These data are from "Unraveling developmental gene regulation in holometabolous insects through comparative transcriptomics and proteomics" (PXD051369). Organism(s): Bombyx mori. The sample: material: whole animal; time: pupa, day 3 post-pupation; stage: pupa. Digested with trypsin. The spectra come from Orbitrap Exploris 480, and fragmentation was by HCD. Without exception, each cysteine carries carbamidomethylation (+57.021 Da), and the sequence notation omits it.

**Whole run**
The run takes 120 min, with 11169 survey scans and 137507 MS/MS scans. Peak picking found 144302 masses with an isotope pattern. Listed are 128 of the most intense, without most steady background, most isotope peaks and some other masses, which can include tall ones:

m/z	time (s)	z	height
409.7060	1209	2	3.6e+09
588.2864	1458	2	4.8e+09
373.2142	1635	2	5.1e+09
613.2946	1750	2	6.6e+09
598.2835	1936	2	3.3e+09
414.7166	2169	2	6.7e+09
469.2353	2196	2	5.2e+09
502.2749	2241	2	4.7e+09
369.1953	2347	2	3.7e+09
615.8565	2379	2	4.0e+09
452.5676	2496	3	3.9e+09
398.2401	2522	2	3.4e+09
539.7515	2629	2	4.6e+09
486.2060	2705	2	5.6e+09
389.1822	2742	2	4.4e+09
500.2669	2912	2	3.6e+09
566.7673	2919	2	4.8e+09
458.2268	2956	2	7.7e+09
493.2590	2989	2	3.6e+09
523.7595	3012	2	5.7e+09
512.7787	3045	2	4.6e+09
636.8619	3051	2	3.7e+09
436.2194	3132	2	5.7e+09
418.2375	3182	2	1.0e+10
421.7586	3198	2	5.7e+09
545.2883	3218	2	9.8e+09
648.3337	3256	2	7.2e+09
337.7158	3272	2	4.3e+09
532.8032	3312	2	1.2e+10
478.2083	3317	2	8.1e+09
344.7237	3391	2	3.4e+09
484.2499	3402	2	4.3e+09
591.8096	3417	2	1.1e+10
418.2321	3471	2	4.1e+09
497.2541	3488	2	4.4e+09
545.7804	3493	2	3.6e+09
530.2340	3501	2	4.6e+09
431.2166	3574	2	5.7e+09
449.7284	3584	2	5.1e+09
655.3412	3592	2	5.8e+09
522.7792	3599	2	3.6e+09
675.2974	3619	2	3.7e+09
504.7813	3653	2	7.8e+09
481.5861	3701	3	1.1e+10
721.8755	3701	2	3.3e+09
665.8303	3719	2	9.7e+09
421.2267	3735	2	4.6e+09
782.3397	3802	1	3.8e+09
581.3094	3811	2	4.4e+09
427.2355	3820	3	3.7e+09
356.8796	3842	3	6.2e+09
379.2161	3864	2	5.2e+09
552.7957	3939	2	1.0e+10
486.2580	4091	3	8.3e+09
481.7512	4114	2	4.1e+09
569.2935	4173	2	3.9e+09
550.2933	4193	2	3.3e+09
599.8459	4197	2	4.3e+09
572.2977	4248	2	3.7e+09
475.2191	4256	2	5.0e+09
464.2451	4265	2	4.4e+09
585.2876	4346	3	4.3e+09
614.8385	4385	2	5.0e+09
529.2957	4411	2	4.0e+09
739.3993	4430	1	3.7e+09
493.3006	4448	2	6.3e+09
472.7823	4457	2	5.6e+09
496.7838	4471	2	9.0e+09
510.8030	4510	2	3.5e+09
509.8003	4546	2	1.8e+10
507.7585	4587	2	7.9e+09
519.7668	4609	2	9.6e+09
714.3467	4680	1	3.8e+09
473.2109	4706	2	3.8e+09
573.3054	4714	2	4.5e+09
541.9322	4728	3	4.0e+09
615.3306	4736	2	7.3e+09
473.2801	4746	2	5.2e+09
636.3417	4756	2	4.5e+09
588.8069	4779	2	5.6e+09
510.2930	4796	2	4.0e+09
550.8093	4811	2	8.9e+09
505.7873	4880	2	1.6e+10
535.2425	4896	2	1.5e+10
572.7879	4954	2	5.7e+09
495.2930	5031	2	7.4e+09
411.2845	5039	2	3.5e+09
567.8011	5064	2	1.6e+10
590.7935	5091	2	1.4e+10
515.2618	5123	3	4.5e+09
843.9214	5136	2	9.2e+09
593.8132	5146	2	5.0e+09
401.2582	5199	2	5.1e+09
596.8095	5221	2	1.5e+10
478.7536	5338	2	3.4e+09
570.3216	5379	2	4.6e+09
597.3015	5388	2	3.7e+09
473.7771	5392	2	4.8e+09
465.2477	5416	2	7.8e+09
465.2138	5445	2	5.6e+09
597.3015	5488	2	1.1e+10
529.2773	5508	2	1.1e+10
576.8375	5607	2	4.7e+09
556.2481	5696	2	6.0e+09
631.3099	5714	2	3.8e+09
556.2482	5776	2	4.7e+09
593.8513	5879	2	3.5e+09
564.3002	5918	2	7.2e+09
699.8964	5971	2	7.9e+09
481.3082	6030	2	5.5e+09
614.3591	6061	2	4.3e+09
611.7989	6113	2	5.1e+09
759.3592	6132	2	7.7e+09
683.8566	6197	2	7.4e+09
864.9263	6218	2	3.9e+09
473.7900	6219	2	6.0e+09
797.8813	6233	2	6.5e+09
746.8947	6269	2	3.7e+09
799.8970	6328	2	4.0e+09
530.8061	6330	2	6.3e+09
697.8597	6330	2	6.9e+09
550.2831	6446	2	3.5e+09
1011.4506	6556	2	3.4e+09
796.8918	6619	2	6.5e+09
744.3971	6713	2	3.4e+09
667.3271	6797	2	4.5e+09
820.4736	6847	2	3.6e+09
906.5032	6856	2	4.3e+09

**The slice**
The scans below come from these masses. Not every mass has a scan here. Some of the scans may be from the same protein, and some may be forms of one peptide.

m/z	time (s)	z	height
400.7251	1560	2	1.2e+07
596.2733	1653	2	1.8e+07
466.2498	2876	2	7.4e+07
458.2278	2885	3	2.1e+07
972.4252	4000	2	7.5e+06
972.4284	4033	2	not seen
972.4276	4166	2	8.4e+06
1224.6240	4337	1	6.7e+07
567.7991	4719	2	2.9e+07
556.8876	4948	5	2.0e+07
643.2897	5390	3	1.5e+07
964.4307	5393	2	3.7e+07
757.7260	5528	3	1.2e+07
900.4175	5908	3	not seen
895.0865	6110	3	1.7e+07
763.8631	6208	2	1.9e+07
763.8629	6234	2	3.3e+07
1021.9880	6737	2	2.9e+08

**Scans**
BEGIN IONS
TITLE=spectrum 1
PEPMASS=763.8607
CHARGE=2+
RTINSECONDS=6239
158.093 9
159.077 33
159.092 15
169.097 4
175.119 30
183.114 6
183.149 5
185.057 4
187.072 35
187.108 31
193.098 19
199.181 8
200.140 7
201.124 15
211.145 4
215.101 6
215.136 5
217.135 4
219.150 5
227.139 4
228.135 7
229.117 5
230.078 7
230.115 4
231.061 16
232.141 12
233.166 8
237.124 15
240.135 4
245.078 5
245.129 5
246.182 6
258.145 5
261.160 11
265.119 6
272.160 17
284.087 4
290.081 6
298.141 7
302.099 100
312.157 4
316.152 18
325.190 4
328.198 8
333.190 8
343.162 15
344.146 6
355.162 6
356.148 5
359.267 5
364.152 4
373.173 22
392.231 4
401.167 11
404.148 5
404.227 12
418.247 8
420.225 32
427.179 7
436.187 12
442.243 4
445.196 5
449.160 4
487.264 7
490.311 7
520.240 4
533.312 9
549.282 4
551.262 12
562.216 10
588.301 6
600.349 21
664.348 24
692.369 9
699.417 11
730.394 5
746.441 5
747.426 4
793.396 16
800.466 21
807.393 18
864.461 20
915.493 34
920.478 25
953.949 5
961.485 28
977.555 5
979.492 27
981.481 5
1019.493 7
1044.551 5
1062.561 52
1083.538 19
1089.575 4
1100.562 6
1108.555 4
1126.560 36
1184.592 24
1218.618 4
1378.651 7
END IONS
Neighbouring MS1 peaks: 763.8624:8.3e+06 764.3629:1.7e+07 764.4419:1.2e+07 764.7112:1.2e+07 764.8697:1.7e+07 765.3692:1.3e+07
Assigned peaks:
- 158.093: y1-NH3
- 159.077: a2
- 175.119: y1
- 187.072: b2
- 230.115: ATG internal
- 232.141: y2
- 284.087: b3-H2O
- 298.141: DTV-H2O internal
- 302.099: b3
- 316.152: DTV internal
- 333.190: y3
- 364.152: FDT internal
- 373.173: a4
- 401.167: b4
- 404.227: y4
- 487.264: y5-CH4SO
- 551.262: y5
- 600.349: y6-CH4SO
- 664.348: y6
- 699.417: y7-CH4SO
- 800.466: y8-CH4SO
- 864.461: y8
- 915.493: y9-CH4SO
- 961.485: y9-H2O
- 979.492: y9
- 1062.561: y10-CH4SO
- 1108.555: y10-H2O
- 1126.560: y10
Proposed peptide: GEDVFDTVLM[+15.9949]ATGR [confident]
Protein: thioredoxin-disulfide reductase (NADPH) (A0A8R2LXT5)
Looks chimeric with: DDLTYLDSDMLVK, 2+, precursor 764.37. Ions: b2 231.061, y2 246.182, b3 344.146, y3 359.267, b4 445.196, y6 692.369, y7 807.393, y8 920.478, y9 1083.538, y10 1184.592

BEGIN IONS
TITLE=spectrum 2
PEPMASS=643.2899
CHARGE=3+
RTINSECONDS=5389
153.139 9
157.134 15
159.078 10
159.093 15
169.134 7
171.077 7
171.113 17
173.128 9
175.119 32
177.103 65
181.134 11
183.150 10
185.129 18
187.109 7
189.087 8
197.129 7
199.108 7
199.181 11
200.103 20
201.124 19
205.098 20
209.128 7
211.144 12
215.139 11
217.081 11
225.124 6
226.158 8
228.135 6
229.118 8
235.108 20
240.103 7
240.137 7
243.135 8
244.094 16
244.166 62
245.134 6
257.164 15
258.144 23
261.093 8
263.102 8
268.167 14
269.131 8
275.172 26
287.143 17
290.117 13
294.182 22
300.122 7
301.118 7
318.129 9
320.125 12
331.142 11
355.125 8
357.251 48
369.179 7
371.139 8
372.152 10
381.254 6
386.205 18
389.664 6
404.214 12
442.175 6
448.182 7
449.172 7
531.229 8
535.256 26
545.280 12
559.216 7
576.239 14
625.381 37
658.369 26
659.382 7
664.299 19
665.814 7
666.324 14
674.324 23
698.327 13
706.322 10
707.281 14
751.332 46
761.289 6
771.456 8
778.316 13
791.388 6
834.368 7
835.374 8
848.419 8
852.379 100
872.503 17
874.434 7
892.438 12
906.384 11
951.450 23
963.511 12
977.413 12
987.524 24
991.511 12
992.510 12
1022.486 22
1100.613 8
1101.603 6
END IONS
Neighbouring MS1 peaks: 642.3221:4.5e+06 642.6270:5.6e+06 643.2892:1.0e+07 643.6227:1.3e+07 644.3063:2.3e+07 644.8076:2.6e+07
Assigned peaks:
- 177.103: a2
- 205.098: b2
- 257.164: y2-H2O
- 258.144: y2-NH3
- 275.172: y2
- 300.122: TSE-H2O internal
- 318.129: TSE internal
- 320.125: b3
- 331.142: QMA internal
- 372.152: DQQ internal
- 386.205: y3-H2O
- 404.214: y3
- 448.182: b4
- 449.172: TSEM internal
- 535.256: y4
- 559.216: b5-NH3
- 576.239: b5
- 664.299: y5
- 707.281: b6
- 751.332: y6
- 761.289: b7-NH3
- 778.316: b7
- 834.368: y7-H2O
- 852.379: y7
- 906.384: b8
- 951.450: y8
- 977.413: b9
- 1022.486: y9
Proposed peptide: GFDQQMAQAVTSEMEQK [confident]
Protein: thioredoxin-disulfide reductase (NADPH) (A0A8R2LXT5)

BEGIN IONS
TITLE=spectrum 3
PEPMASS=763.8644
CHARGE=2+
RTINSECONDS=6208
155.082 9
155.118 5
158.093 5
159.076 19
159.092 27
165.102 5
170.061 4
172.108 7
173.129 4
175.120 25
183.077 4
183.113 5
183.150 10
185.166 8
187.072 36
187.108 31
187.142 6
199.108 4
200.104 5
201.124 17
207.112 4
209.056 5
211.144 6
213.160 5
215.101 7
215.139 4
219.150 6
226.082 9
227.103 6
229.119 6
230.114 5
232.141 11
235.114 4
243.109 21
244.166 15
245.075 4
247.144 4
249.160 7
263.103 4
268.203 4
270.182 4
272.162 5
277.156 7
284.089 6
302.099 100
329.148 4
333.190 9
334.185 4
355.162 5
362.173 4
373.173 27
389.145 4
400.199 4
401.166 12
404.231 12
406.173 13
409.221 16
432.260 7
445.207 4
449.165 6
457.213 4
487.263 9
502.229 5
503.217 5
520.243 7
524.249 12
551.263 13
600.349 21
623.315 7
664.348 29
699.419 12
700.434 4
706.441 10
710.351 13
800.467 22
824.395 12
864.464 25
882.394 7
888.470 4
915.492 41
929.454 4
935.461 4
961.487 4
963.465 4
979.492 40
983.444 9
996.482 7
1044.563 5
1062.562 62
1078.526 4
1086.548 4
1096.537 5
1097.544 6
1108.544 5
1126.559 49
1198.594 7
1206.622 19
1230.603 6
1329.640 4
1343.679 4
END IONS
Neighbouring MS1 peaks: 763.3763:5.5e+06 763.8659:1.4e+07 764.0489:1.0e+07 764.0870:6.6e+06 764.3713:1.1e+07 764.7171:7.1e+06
The same precursor as scan 1. Recurring here: scan 1's y2, y3, y4, y5, y6, y8, y9 and y10.
Assigned peaks:
- 158.093: y1-NH3
- 159.076: a2
- 175.120: y1
- 187.072: b2
- 230.114: ATG internal
- 232.141: y2
- 284.089: b3-H2O
- 302.099: b3
- 333.190: y3
- 362.173: DVF internal
- 373.173: a4
- 401.166: b4
- 404.231: y4
- 487.263: y5-CH4SO
- 551.263: y5
- 600.349: y6-CH4SO
- 664.348: y6
- 699.419: y7-CH4SO
- 800.467: y8-CH4SO
- 864.464: y8
- 915.492: y9-CH4SO
- 961.487: y9-H2O
- 979.492: y9
- 1062.562: y10-CH4SO
- 1108.544: y10-H2O
- 1126.559: y10
Proposed peptide: GEDVFDTVLM[+15.9949]ATGR [confident]
Protein: thioredoxin-disulfide reductase (NADPH) (A0A8R2LXT5)
Looks chimeric with: QAEWGIYVHPIFSQEGGFPK, 3+, precursor 764.05. Ions: b2 200.104, y2 244.166, b3 329.148, y9 996.482, y11 1206.622, y12 1343.679

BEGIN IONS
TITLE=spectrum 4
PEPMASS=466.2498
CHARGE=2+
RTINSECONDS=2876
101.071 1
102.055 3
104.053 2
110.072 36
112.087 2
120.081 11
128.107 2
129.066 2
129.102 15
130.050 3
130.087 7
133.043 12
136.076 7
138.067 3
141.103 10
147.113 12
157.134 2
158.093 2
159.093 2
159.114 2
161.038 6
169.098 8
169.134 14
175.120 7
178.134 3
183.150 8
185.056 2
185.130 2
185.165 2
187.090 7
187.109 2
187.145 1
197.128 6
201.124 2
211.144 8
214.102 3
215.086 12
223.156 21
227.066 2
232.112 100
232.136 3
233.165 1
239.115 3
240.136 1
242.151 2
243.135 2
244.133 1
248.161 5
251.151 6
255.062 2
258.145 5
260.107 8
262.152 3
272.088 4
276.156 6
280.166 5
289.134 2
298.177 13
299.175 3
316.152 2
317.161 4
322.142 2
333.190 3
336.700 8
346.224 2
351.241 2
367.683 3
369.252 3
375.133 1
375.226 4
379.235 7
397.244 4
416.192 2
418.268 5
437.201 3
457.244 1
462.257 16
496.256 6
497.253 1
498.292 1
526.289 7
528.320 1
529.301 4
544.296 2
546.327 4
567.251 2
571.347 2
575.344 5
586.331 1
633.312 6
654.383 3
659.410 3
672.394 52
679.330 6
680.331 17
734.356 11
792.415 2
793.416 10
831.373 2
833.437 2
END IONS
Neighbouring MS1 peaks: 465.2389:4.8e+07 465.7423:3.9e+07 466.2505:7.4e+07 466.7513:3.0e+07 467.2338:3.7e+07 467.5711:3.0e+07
Assigned peaks:
- 102.055: immonium E
- 129.102: y1-H2O
- 130.087: y1-NH3
- 133.043: a1
- 147.113: y1
- 232.112: a2
- 258.145: y2-H2O
- 260.107: b2
- 276.156: y2
- 280.166: PLS-H2O internal
- 298.177: PLS internal
- 316.152: SVE internal
- 336.700: y6++
- 375.226: y3
- 397.244: VPLS internal
- 457.244: precursor-H2O++
- 462.257: y4
- 526.289: PLSVE internal
- 575.344: y5
- 654.383: y6-H2O
- 672.394: y6
Proposed peptide: CVPLSVEK [confident]
Protein: thioredoxin-disulfide reductase (NADPH) (A0A8R2LXT5)

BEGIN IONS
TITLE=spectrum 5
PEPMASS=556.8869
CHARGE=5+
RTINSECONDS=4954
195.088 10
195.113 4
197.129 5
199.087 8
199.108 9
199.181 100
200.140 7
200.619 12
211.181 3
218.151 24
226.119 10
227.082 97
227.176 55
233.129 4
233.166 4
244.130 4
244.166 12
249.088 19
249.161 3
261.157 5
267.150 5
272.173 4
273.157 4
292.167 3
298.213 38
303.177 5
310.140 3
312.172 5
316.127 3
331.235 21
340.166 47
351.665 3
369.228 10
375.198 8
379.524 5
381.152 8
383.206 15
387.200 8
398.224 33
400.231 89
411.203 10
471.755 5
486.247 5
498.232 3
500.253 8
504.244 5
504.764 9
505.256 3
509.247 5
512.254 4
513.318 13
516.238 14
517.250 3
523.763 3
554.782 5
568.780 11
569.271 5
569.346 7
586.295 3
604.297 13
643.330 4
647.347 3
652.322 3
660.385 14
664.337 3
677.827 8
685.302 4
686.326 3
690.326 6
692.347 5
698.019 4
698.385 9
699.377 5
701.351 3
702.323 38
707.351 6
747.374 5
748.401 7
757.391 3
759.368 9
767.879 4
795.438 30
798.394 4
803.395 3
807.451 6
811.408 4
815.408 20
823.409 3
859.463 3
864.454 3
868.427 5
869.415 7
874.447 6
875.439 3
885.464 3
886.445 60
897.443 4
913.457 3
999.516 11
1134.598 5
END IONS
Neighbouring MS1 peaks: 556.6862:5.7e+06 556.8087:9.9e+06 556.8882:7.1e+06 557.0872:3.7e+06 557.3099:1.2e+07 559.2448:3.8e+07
Assigned peaks:
- 195.088: b2
- 200.619: y3++
- 303.177: y2
- 379.524: b10+++
- 381.152: b4
- 383.206: y3-NH3
- 400.231: y3
- 500.253: b9++
- 509.247: b5
- 513.318: y4
- 568.780: b10++
- 604.297: b11++
- 660.385: y5
- 677.827: b12++
- 707.351: b18+++
- 759.368: b13++
- 807.451: y6
- 823.409: b14++
- 913.457: b16-H2O++
- 1134.598: y9
Proposed peptide: HGADKVEVYHAFYKPTEFFIPQR picked at isotope +1 [confident]
Protein: thioredoxin-disulfide reductase (NADPH) (A0A8R2LXT5)

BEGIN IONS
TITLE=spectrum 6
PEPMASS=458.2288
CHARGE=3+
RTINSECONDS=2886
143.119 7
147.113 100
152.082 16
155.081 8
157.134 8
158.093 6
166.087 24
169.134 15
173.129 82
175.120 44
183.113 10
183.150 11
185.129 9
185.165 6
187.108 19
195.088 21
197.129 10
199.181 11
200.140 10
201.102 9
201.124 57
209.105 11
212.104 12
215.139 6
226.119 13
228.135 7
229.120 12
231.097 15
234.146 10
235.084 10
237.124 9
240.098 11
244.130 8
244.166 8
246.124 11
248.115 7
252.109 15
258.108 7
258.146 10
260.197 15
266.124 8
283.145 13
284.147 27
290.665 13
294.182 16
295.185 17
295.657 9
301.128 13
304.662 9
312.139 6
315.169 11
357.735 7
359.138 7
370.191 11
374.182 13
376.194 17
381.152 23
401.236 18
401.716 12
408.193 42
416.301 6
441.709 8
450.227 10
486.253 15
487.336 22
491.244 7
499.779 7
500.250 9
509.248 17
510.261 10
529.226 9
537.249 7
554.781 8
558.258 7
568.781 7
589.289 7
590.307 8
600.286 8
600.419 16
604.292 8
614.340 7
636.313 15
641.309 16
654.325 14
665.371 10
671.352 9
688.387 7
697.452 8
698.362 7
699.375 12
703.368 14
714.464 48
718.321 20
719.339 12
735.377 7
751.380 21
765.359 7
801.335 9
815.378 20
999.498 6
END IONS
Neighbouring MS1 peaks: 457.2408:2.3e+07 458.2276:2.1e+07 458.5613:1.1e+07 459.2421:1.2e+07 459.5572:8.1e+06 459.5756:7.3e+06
Assigned peaks:
- 166.087: y1
- 195.088: b2
- 237.124: y2
- 246.124: b5-H2O++
- 248.115: b3-H2O
- 266.124: b3
- 295.657: b6-H2O++
- 304.662: b6++
- 374.182: y3
- 381.152: b4
- 491.244: b5-H2O
- 500.250: b9++
- 509.248: b5
- 537.249: y4
- 568.781: b10++
- 590.307: b6-H2O
- 604.292: b11++
- 636.313: y5
- 719.339: b7-H2O
- 765.359: y6
- 999.498: b9
Proposed peptide: HGADKVEVYHAF [confident]
Protein: thioredoxin-disulfide reductase (NADPH) (A0A8R2LXT5)

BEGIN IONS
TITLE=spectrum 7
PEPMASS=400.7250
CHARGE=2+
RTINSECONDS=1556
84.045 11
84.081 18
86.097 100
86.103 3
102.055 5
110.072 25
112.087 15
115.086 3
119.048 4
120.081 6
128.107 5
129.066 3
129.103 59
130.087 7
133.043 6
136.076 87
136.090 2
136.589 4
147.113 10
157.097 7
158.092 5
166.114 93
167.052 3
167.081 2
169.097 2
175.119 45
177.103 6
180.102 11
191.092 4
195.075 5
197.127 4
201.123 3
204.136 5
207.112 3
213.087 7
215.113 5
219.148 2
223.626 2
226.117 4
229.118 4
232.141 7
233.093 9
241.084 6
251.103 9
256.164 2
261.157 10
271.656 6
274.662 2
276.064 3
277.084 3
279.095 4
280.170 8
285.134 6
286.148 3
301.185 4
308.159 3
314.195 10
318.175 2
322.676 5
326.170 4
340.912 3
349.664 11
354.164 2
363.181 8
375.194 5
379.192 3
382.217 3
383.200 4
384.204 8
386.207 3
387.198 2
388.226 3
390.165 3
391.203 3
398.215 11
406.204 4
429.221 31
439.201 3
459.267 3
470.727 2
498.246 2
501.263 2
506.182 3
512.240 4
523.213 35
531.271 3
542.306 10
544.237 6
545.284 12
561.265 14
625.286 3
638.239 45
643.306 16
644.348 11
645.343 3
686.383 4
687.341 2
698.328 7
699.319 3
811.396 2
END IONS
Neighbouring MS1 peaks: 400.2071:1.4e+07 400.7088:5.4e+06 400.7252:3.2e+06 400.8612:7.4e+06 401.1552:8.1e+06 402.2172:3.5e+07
Assigned peaks:
- 84.081: immonium K-NH3
- 110.072: immonium H
- 120.081: immonium F
- 129.103: a2
- 130.087: y1-NH3
- 147.113: y1
- 157.097: b2
- 256.164: b3
- 261.157: y2
- 322.676: y5++
- 398.215: y3
- 545.284: y4
- 644.348: y5
Proposed peptide: GVVFHNK [tentative]
Protein: thioredoxin-disulfide reductase (NADPH) (A0A8R2LXT5), if the peptide is right

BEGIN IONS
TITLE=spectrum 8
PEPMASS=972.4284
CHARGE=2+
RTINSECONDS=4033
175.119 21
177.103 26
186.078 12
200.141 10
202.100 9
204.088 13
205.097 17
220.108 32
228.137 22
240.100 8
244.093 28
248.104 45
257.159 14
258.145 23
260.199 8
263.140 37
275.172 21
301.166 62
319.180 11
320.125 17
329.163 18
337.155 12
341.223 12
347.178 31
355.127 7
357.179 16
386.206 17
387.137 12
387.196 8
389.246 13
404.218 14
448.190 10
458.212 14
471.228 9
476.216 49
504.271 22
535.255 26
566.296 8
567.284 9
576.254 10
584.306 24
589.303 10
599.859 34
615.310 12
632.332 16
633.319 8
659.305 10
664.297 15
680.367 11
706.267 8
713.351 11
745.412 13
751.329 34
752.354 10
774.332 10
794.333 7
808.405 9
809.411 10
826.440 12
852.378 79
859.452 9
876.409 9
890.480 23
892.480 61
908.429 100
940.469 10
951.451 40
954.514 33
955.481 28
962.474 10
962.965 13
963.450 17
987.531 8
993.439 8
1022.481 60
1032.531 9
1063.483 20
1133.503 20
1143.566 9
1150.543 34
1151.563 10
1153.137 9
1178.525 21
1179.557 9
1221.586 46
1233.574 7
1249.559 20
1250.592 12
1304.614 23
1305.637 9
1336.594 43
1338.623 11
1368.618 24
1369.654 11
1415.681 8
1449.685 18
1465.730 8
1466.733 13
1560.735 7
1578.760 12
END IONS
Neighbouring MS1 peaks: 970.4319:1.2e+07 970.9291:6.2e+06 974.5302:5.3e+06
Against scan 2, the neutral mass is about 15.99 Da heavier. Recurring here: that scan's y2, y3, y4, y5, y6, y7, y8 and y9.
Assigned peaks:
- 177.103: a2
- 205.097: b2
- 258.145: y2-NH3
- 275.172: y2
- 320.125: b3
- 386.206: y3-H2O
- 404.218: y3
- 448.190: b4
- 535.255: y4
- 664.297: y5
- 751.329: y6
- 852.378: y7
- 951.451: y8
- 1022.481: y9
- 1133.503: y10-NH3
- 1150.543: y10
- 1221.586: y11
- 1304.614: y12-CH4SO
- 1368.618: y12
- 1560.735: y14-CH4SO
Proposed peptide: GFDQQM[+15.9949]AQAVTSEMEQK [confident]
Protein: thioredoxin-disulfide reductase (NADPH) (A0A8R2LXT5)

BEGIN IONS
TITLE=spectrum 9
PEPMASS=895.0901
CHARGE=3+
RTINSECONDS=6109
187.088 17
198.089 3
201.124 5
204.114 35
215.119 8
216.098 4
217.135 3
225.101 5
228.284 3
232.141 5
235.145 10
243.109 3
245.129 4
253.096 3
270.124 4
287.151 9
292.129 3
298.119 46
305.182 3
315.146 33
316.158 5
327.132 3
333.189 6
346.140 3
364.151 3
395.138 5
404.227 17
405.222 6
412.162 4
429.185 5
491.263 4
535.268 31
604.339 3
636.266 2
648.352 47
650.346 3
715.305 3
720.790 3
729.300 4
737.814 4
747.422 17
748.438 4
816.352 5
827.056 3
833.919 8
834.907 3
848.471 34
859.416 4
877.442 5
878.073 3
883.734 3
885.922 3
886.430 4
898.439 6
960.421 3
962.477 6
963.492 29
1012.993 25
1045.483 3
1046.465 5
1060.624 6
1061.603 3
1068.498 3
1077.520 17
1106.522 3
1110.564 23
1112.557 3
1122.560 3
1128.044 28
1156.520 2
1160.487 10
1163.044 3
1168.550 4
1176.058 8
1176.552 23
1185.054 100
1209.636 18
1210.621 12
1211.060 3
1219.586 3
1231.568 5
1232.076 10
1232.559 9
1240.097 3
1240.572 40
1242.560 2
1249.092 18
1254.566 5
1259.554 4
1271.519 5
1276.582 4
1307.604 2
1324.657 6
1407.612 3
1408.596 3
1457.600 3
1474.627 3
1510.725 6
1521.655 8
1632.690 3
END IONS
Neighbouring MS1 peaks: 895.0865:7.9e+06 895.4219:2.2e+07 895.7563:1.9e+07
Relative to scan 3, this peptide measures about 1156.53 Da heavier. Shared peaks include scan 3's y2, y3 and y4.
Assigned peaks:
- 198.089: NT-H2O internal
- 201.124: TV internal
- 216.098: NT internal
- 232.141: y2
- 243.109: QN internal
- 287.151: a2
- 298.119: b2-NH3
- 315.146: b2
- 333.189: y3
- 346.140: FDT-H2O internal
- 364.151: FDT internal
- 404.227: y4
- 412.162: b3-NH3
- 429.185: b3
- 535.268: y5
- 648.352: y6
- 729.300: b12-NH3++
- 737.814: b12++
- 747.422: y7
- 833.919: y15++
- 848.471: y8
- 898.439: y16++
- 960.421: b16-NH3++
- 962.477: y17++
- 963.492: y9
- 1012.993: y18++
- 1068.498: y19-H2O++
- 1077.520: y19++
- 1110.564: y10
- 1128.044: y20++
- 1156.520: b9-NH3
- 1176.058: y21-H2O++
- 1176.552: y21-NH3++
- 1185.054: y21++
- 1209.636: y11
- 1240.097: y22-H2O++
- 1240.572: y22-NH3++
- 1249.092: y22++
- 1324.657: y12
- 1457.600: b12-NH3
- 1474.627: b12
- 1510.725: y14
Proposed peptide: WQNTETQERGEDVFDTVLMATGR [confident]
Protein: thioredoxin-disulfide reductase (NADPH) (A0A8R2LXT5)

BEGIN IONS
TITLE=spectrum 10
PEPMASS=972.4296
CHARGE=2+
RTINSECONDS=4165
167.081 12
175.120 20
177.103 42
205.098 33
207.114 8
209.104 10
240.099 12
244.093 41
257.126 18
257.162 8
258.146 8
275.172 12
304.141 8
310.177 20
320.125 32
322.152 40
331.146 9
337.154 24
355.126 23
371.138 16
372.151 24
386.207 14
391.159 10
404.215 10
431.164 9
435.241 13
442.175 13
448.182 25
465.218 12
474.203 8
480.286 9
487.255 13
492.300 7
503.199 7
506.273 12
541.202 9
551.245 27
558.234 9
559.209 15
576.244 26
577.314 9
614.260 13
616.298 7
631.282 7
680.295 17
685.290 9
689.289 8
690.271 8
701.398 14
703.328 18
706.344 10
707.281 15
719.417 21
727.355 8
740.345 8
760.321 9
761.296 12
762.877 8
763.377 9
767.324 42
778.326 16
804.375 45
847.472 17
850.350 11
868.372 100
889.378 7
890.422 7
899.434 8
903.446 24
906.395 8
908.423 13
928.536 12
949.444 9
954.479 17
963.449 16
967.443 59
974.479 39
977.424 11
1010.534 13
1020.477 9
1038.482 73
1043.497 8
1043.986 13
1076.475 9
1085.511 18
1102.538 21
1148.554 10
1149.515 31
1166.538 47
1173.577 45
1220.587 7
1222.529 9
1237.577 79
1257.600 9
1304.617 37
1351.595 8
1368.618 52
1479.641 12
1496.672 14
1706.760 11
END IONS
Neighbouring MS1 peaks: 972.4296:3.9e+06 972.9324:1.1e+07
Same precursor as scan 8, but 2 min later. A modification may sit on another residue here, which would move the fragments between the two sites. Recurring here: that scan's b2, b3, b4, y2, y3 and y12.
Assigned peaks:
- 177.103: a2
- 205.098: b2
- 244.093: DQ internal
- 257.126: QQ internal
- 257.162: y2-H2O
- 258.146: y2-NH3
- 275.172: y2
- 320.125: b3
- 331.146: QMA internal
- 372.151: DQQ internal
- 386.207: y3-H2O
- 391.159: FDQ internal
- 404.215: y3
- 448.182: b4
- 487.255: y4-CH4SO
- 551.245: y4
- 558.234: b5-H2O
- 559.209: b5-NH3
- 576.244: b5
- 616.298: y5-CH4SO
- 680.295: y5
- 703.328: y6-CH4SO
- 707.281: b6
- 761.296: b7-NH3
- 767.324: y6
- 778.326: b7
- 804.375: y7-CH4SO
- 868.372: y7
- 903.446: y8-CH4SO
- 949.444: y8-H2O
- 967.443: y8
- 974.479: y9-CH4SO
- 977.424: b9
- 1020.477: y9-H2O
- 1038.482: y9
- 1076.475: b10
- 1102.538: y10-CH4SO
- 1149.515: y10-NH3
- 1166.538: y10
- 1173.577: y11-CH4SO
- 1237.577: y11
- 1304.617: y12-CH4SO
- 1351.595: y12-NH3
- 1368.618: y12
- 1479.641: y13-NH3
- 1496.672: y13
Proposed peptide: GFDQQMAQAVTSEM[+15.9949]EQK [confident]
Protein: thioredoxin-disulfide reductase (NADPH) (A0A8R2LXT5)

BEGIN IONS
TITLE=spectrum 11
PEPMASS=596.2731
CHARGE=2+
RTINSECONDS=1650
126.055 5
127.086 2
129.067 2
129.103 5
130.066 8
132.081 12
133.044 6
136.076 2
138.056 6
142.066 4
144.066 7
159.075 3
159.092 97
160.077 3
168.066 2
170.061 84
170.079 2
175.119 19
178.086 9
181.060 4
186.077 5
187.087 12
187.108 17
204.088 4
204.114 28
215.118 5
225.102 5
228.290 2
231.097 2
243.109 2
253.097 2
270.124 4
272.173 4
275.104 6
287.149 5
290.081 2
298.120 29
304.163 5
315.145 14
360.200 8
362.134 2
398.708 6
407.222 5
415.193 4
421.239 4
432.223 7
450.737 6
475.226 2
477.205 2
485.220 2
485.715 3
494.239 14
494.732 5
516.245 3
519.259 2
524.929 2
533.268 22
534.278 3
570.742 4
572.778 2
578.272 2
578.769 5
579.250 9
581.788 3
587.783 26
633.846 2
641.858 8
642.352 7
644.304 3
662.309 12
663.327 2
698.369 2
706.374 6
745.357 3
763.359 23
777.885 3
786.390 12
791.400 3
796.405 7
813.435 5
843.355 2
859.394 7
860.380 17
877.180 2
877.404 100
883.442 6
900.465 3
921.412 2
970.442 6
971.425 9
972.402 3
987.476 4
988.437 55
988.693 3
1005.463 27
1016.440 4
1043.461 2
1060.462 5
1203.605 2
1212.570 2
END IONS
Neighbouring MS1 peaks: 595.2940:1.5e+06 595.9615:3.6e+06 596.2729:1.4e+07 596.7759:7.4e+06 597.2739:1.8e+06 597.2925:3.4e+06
Assigned peaks:
- 159.092: immonium W
- 175.119: y1
- 231.097: TE internal
- 243.109: QN internal
- 287.149: a2
- 298.120: b2-NH3
- 304.163: y2
- 315.145: b2
- 415.193: y3-NH3
- 432.223: y3
- 516.245: y4-NH3
- 533.268: y4
- 644.304: y5-H2O
- 662.309: y5
- 745.357: y6-H2O
- 763.359: y6
- 859.394: y7-H2O
- 860.380: y7-NH3
- 877.404: y7
- 988.437: y8-NH3
- 1005.463: y8
Proposed peptide: WQNTETQER [confident]
Protein: thioredoxin-disulfide reductase (NADPH) (A0A8R2LXT5)

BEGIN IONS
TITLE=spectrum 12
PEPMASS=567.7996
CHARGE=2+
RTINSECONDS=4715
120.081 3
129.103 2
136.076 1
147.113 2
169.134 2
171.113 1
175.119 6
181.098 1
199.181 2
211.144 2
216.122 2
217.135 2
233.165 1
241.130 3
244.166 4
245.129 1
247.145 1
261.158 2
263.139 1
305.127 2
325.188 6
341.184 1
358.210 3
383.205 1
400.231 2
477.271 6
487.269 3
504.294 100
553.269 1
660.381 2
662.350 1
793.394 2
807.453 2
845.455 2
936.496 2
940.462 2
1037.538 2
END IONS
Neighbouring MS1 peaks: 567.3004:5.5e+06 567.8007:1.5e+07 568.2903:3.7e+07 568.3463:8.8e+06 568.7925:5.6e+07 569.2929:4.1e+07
Assigned peaks:
- 120.081: immonium F
- 171.113: a2
- 175.119: y1
- 181.098: b2-H2O
- 383.205: y3-NH3
- 400.231: y3
- 660.381: y5
- 807.453: y6
- 936.496: y7
- 1037.538: y8
Proposed peptide: PTEFFIPQR [fairly confident]
Protein: thioredoxin-disulfide reductase (NADPH) (A0A8R2LXT5)

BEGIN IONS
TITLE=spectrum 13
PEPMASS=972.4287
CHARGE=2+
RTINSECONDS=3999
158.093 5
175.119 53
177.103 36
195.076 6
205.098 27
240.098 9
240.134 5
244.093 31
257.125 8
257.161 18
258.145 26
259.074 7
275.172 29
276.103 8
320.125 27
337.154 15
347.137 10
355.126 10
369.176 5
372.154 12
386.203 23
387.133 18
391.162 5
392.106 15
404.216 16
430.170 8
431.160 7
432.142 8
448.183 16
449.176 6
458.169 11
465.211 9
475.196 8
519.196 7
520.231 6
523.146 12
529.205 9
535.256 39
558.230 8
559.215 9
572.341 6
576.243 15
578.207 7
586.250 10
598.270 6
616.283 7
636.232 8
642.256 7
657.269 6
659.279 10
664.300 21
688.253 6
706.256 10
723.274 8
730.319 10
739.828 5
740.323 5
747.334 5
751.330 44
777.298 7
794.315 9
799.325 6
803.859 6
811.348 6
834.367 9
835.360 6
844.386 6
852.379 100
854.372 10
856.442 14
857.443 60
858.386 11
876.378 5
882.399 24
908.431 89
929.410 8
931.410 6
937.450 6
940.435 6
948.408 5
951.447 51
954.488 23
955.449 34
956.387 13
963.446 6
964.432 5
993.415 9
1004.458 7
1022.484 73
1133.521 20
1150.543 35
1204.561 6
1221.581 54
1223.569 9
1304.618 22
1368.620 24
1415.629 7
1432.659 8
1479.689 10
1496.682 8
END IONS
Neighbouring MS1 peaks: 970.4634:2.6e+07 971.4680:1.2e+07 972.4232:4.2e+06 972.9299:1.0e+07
Same precursor as scan 8. Shared peaks include that scan's y5, y6, y7, y8, y9, y10, y11 and y12.
Assigned peaks:
- 177.103: a2
- 205.098: b2
- 244.093: DQ internal
- 257.125: QQ internal
- 257.161: y2-H2O
- 258.145: y2-NH3
- 275.172: y2
- 276.103: QM[+15.9949] internal
- 320.125: b3
- 347.137: QM[+15.9949]A internal
- 372.154: DQQ internal
- 386.203: y3-H2O
- 391.162: FDQ internal
- 404.216: y3
- 430.170: b4-H2O
- 431.160: b4-NH3
- 448.183: b4
- 475.196: QQM[+15.9949]A internal
- 535.256: y4
- 558.230: b5-H2O
- 559.215: b5-NH3
- 576.243: b5
- 659.279: b6-CH4SO
- 664.300: y5
- 706.256: b6-NH3
- 723.274: b6
- 730.319: b7-CH4SO
- 740.323: y13-NH3++
- 751.330: y6
- 794.315: b7
- 803.859: y14-H2O++
- 834.367: y7-H2O
- 835.360: y7-NH3
- 852.379: y7
- 929.410: b9-CH4SO
- 940.435: precursor-CH4SO++
- 951.447: y8
- 993.415: b9
- 1022.484: y9
- 1133.521: y10-NH3
- 1150.543: y10
- 1204.561: y11-NH3
- 1221.581: y11
- 1304.618: y12-CH4SO
- 1368.620: y12
- 1496.682: y13
Proposed peptide: GFDQQM[+15.9949]AQAVTSEMEQK [confident]
Protein: thioredoxin-disulfide reductase (NADPH) (A0A8R2LXT5)

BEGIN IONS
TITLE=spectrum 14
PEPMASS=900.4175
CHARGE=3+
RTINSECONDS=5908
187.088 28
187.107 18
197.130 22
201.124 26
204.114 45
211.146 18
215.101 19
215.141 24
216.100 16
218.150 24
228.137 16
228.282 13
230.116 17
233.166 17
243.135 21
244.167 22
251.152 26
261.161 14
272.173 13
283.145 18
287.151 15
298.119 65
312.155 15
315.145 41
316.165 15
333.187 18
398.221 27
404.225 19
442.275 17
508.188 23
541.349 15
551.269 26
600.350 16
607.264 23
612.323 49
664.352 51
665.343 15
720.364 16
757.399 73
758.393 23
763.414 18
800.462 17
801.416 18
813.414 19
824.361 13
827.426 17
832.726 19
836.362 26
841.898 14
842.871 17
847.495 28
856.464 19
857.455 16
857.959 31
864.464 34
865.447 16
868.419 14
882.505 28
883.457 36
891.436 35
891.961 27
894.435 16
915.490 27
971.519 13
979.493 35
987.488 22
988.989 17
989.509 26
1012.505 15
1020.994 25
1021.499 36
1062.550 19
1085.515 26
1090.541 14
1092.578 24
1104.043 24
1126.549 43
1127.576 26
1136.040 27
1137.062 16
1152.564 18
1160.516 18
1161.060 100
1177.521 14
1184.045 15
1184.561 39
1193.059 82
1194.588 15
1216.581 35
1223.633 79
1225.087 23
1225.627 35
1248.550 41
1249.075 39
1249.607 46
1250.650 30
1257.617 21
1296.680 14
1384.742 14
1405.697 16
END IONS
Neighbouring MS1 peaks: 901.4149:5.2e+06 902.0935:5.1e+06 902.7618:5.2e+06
Against scan 9, the neutral mass is about 15.98 Da heavier. Shared peaks include that scan's b2, y3 and y4. Shifted by that mass: that scan's y7 to 763.414, y8 to 864.464, y9 to 979.493, y10 to 1126.549, y11 to 1225.627.
Assigned peaks:
- 230.116: ATG internal
- 287.151: a2
- 298.119: b2-NH3
- 315.145: b2
- 316.165: y3-NH3
- 333.187: y3
- 404.225: y4
- 551.269: y5
- 600.350: y6-CH4SO
- 607.264: b10-NH3++
- 664.352: y6
- 763.414: y7
- 800.462: y8-CH4SO
- 841.898: y15++
- 864.464: y8
- 915.490: y9-CH4SO
- 979.493: y9
- 988.989: y18-CH4SO++
- 1020.994: y18++
- 1021.499: y18++ isotope
- 1085.515: y19++
- 1104.043: y20-CH4SO++
- 1126.549: y10
- 1136.040: y20++
- 1161.060: y21-CH4SO++
- 1184.045: b20++
- 1184.561: y21-NH3++
- 1193.059: y21++
- 1225.627: y11
- 1248.550: y22-NH3++
- 1405.697: y13-CH4SO
Proposed peptide: WQNTETQERGEDVFDTVLM[+15.9949]ATGR [confident]
Protein: thioredoxin-disulfide reductase (NADPH) (A0A8R2LXT5)

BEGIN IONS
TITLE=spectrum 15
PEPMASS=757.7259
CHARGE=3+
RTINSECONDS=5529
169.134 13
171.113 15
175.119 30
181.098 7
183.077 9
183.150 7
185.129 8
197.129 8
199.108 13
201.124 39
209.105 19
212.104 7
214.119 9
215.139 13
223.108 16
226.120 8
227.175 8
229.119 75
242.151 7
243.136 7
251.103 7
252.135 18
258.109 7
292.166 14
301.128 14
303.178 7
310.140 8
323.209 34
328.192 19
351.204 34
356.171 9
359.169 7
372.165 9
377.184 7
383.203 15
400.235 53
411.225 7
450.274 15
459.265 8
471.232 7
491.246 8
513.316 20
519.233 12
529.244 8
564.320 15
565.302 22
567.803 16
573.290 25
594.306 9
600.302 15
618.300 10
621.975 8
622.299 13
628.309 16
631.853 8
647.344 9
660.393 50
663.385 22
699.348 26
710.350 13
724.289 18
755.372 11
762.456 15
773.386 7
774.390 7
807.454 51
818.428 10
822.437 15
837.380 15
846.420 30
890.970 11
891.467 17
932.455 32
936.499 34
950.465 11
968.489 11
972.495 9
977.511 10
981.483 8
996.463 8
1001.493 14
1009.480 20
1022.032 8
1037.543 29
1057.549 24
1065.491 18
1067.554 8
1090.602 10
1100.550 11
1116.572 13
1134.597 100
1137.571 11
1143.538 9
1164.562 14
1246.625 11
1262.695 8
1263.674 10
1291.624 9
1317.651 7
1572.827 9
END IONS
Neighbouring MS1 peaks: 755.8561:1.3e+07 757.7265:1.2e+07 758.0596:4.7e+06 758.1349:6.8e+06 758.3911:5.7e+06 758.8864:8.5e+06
Compared with scan 12, the neutral mass is about 1136.57 Da heavier. The peaks in common include that scan's y1, y3, y6, y7 and y8.
Assigned peaks:
- 171.113: PT-CO internal
- 175.119: y1
- 181.098: PT-H2O internal
- 199.108: PT internal
- 201.124: a2
- 209.105: HA internal
- 226.120: PQ internal
- 229.119: b2
- 292.166: YK internal
- 301.128: YH internal
- 303.178: y2
- 328.192: b3
- 356.171: HAF internal
- 383.203: y3-NH3
- 400.235: y3
- 491.246: b4
- 513.316: y4
- 529.244: EVYH internal
- 567.803: y9++
- 628.309: b5
- 631.853: y10++
- 699.348: b6
- 807.454: y6
- 818.428: a7
- 822.437: y13++
- 846.420: b7
- 890.970: y14++
- 891.467: y14++ isotope
- 936.499: y7
- 972.495: y15++
- 981.483: a8
- 1009.480: b8
- 1022.032: y16++
- 1037.543: y8
- 1134.597: y9
- 1137.571: b9
- 1262.695: y10
- 1572.827: y12
Proposed peptide: VEVYHAFYKPTEFFIPQR [confident]
Protein: thioredoxin-disulfide reductase (NADPH) (A0A8R2LXT5)

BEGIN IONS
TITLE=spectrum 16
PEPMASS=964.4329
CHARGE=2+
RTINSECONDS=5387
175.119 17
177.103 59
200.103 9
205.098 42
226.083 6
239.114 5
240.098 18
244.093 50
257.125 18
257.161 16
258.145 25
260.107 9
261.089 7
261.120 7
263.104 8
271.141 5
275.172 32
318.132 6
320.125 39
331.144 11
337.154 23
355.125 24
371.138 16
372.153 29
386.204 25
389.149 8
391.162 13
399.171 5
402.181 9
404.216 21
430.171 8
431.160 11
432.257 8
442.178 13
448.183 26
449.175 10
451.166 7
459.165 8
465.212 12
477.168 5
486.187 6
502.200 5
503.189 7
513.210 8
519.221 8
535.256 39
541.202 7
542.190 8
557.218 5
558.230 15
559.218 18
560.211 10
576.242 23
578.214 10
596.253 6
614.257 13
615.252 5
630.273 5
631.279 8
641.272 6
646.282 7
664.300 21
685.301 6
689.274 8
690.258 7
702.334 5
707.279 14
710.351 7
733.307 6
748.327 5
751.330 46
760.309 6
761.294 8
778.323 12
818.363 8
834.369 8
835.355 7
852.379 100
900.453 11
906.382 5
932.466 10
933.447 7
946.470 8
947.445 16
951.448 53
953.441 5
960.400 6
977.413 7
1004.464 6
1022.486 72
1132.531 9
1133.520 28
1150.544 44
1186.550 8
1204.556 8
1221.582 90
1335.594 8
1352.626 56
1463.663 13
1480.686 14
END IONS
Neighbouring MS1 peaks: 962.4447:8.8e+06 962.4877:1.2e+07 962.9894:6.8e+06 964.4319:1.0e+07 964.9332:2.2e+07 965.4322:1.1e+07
The same neutral mass as scan 2, at another charge and at about the same time. Recurring here: scan 2's y2, y3, y4, y5, y6, y7, y8 and y9.
Assigned peaks:
- 177.103: a2
- 200.103: AQ internal
- 205.098: b2
- 244.093: DQ internal
- 257.125: QQ internal
- 257.161: y2-H2O
- 258.145: y2-NH3
- 260.107: QM internal
- 261.089: EM internal
- 263.104: FD internal
- 271.141: AQA internal
- 275.172: y2
- 318.132: TSE internal
- 320.125: b3
- 331.144: QMA internal
- 371.138: MEQ-H2O internal
- 372.153: DQQ internal
- 386.204: y3-H2O
- 389.149: MEQ internal
- 391.162: FDQ internal
- 402.181: MAQA internal
- 404.216: y3
- 430.171: b4-H2O
- 431.160: b4-NH3
- 448.183: b4
- 477.168: SEME internal
- 519.221: FDQQ internal
- 535.256: y4
- 558.230: b5-H2O
- 559.218: b5-NH3
- 576.242: b5
- 646.282: y5-H2O
- 664.300: y5
- 689.274: b6-H2O
- 690.258: b6-NH3
- 707.279: b6
- 751.330: y6
- 760.309: b7-H2O
- 761.294: b7-NH3
- 778.323: b7
- 834.369: y7-H2O
- 835.355: y7-NH3
- 852.379: y7
- 906.382: b8
- 951.448: y8
- 960.400: b9-NH3
- 977.413: b9
- 1022.486: y9
- 1132.531: y10-H2O
- 1133.520: y10-NH3
- 1150.544: y10
- 1204.556: y11-NH3
- 1221.582: y11
- 1335.594: y12-NH3
- 1352.626: y12
- 1463.663: y13-NH3
- 1480.686: y13
Proposed peptide: GFDQQMAQAVTSEMEQK [confident]
Protein: thioredoxin-disulfide reductase (NADPH) (A0A8R2LXT5)

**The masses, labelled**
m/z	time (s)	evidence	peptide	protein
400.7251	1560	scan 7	GVVFHNK (only a guess)	thioredoxin-disulfide reductase (NADPH) (A0A8R2LXT5), if the peptide is right
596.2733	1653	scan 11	WQNTETQER	thioredoxin-disulfide reductase (NADPH) (A0A8R2LXT5)
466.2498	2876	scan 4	CVPLSVEK	thioredoxin-disulfide reductase (NADPH) (A0A8R2LXT5)
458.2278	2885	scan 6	HGADKVEVYHAF	thioredoxin-disulfide reductase (NADPH) (A0A8R2LXT5)
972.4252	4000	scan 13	GFDQQM[+15.9949]AQAVTSEMEQK	thioredoxin-disulfide reductase (NADPH) (A0A8R2LXT5)
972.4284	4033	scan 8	GFDQQM[+15.9949]AQAVTSEMEQK	thioredoxin-disulfide reductase (NADPH) (A0A8R2LXT5)
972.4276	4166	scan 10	GFDQQMAQAVTSEM[+15.9949]EQK	thioredoxin-disulfide reductase (NADPH) (A0A8R2LXT5)
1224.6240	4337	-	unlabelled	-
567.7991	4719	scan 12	PTEFFIPQR	thioredoxin-disulfide reductase (NADPH) (A0A8R2LXT5)
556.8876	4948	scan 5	HGADKVEVYHAFYKPTEFFIPQR picked at isotope +1	thioredoxin-disulfide reductase (NADPH) (A0A8R2LXT5)
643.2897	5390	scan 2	GFDQQMAQAVTSEMEQK	thioredoxin-disulfide reductase (NADPH) (A0A8R2LXT5)
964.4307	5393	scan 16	GFDQQMAQAVTSEMEQK	thioredoxin-disulfide reductase (NADPH) (A0A8R2LXT5)
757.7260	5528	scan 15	VEVYHAFYKPTEFFIPQR	thioredoxin-disulfide reductase (NADPH) (A0A8R2LXT5)
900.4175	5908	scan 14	WQNTETQERGEDVFDTVLM[+15.9949]ATGR	thioredoxin-disulfide reductase (NADPH) (A0A8R2LXT5)
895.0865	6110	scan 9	WQNTETQERGEDVFDTVLMATGR	thioredoxin-disulfide reductase (NADPH) (A0A8R2LXT5)
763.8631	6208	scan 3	GEDVFDTVLM[+15.9949]ATGR	thioredoxin-disulfide reductase (NADPH) (A0A8R2LXT5)
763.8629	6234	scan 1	GEDVFDTVLM[+15.9949]ATGR	thioredoxin-disulfide reductase (NADPH) (A0A8R2LXT5)
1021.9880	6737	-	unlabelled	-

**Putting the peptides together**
- Scans 1, 2, 3, 4, 5, 6, 8, 9, 10, 11, 12, 13, 14, 15 and 16: 9 peptides of thioredoxin-disulfide reductase (NADPH) (A0A8R2LXT5). These scans cover residues 226-242, 250-257, 267-289 and 389-411 of its 494 residues. Scan 7 may belong here too.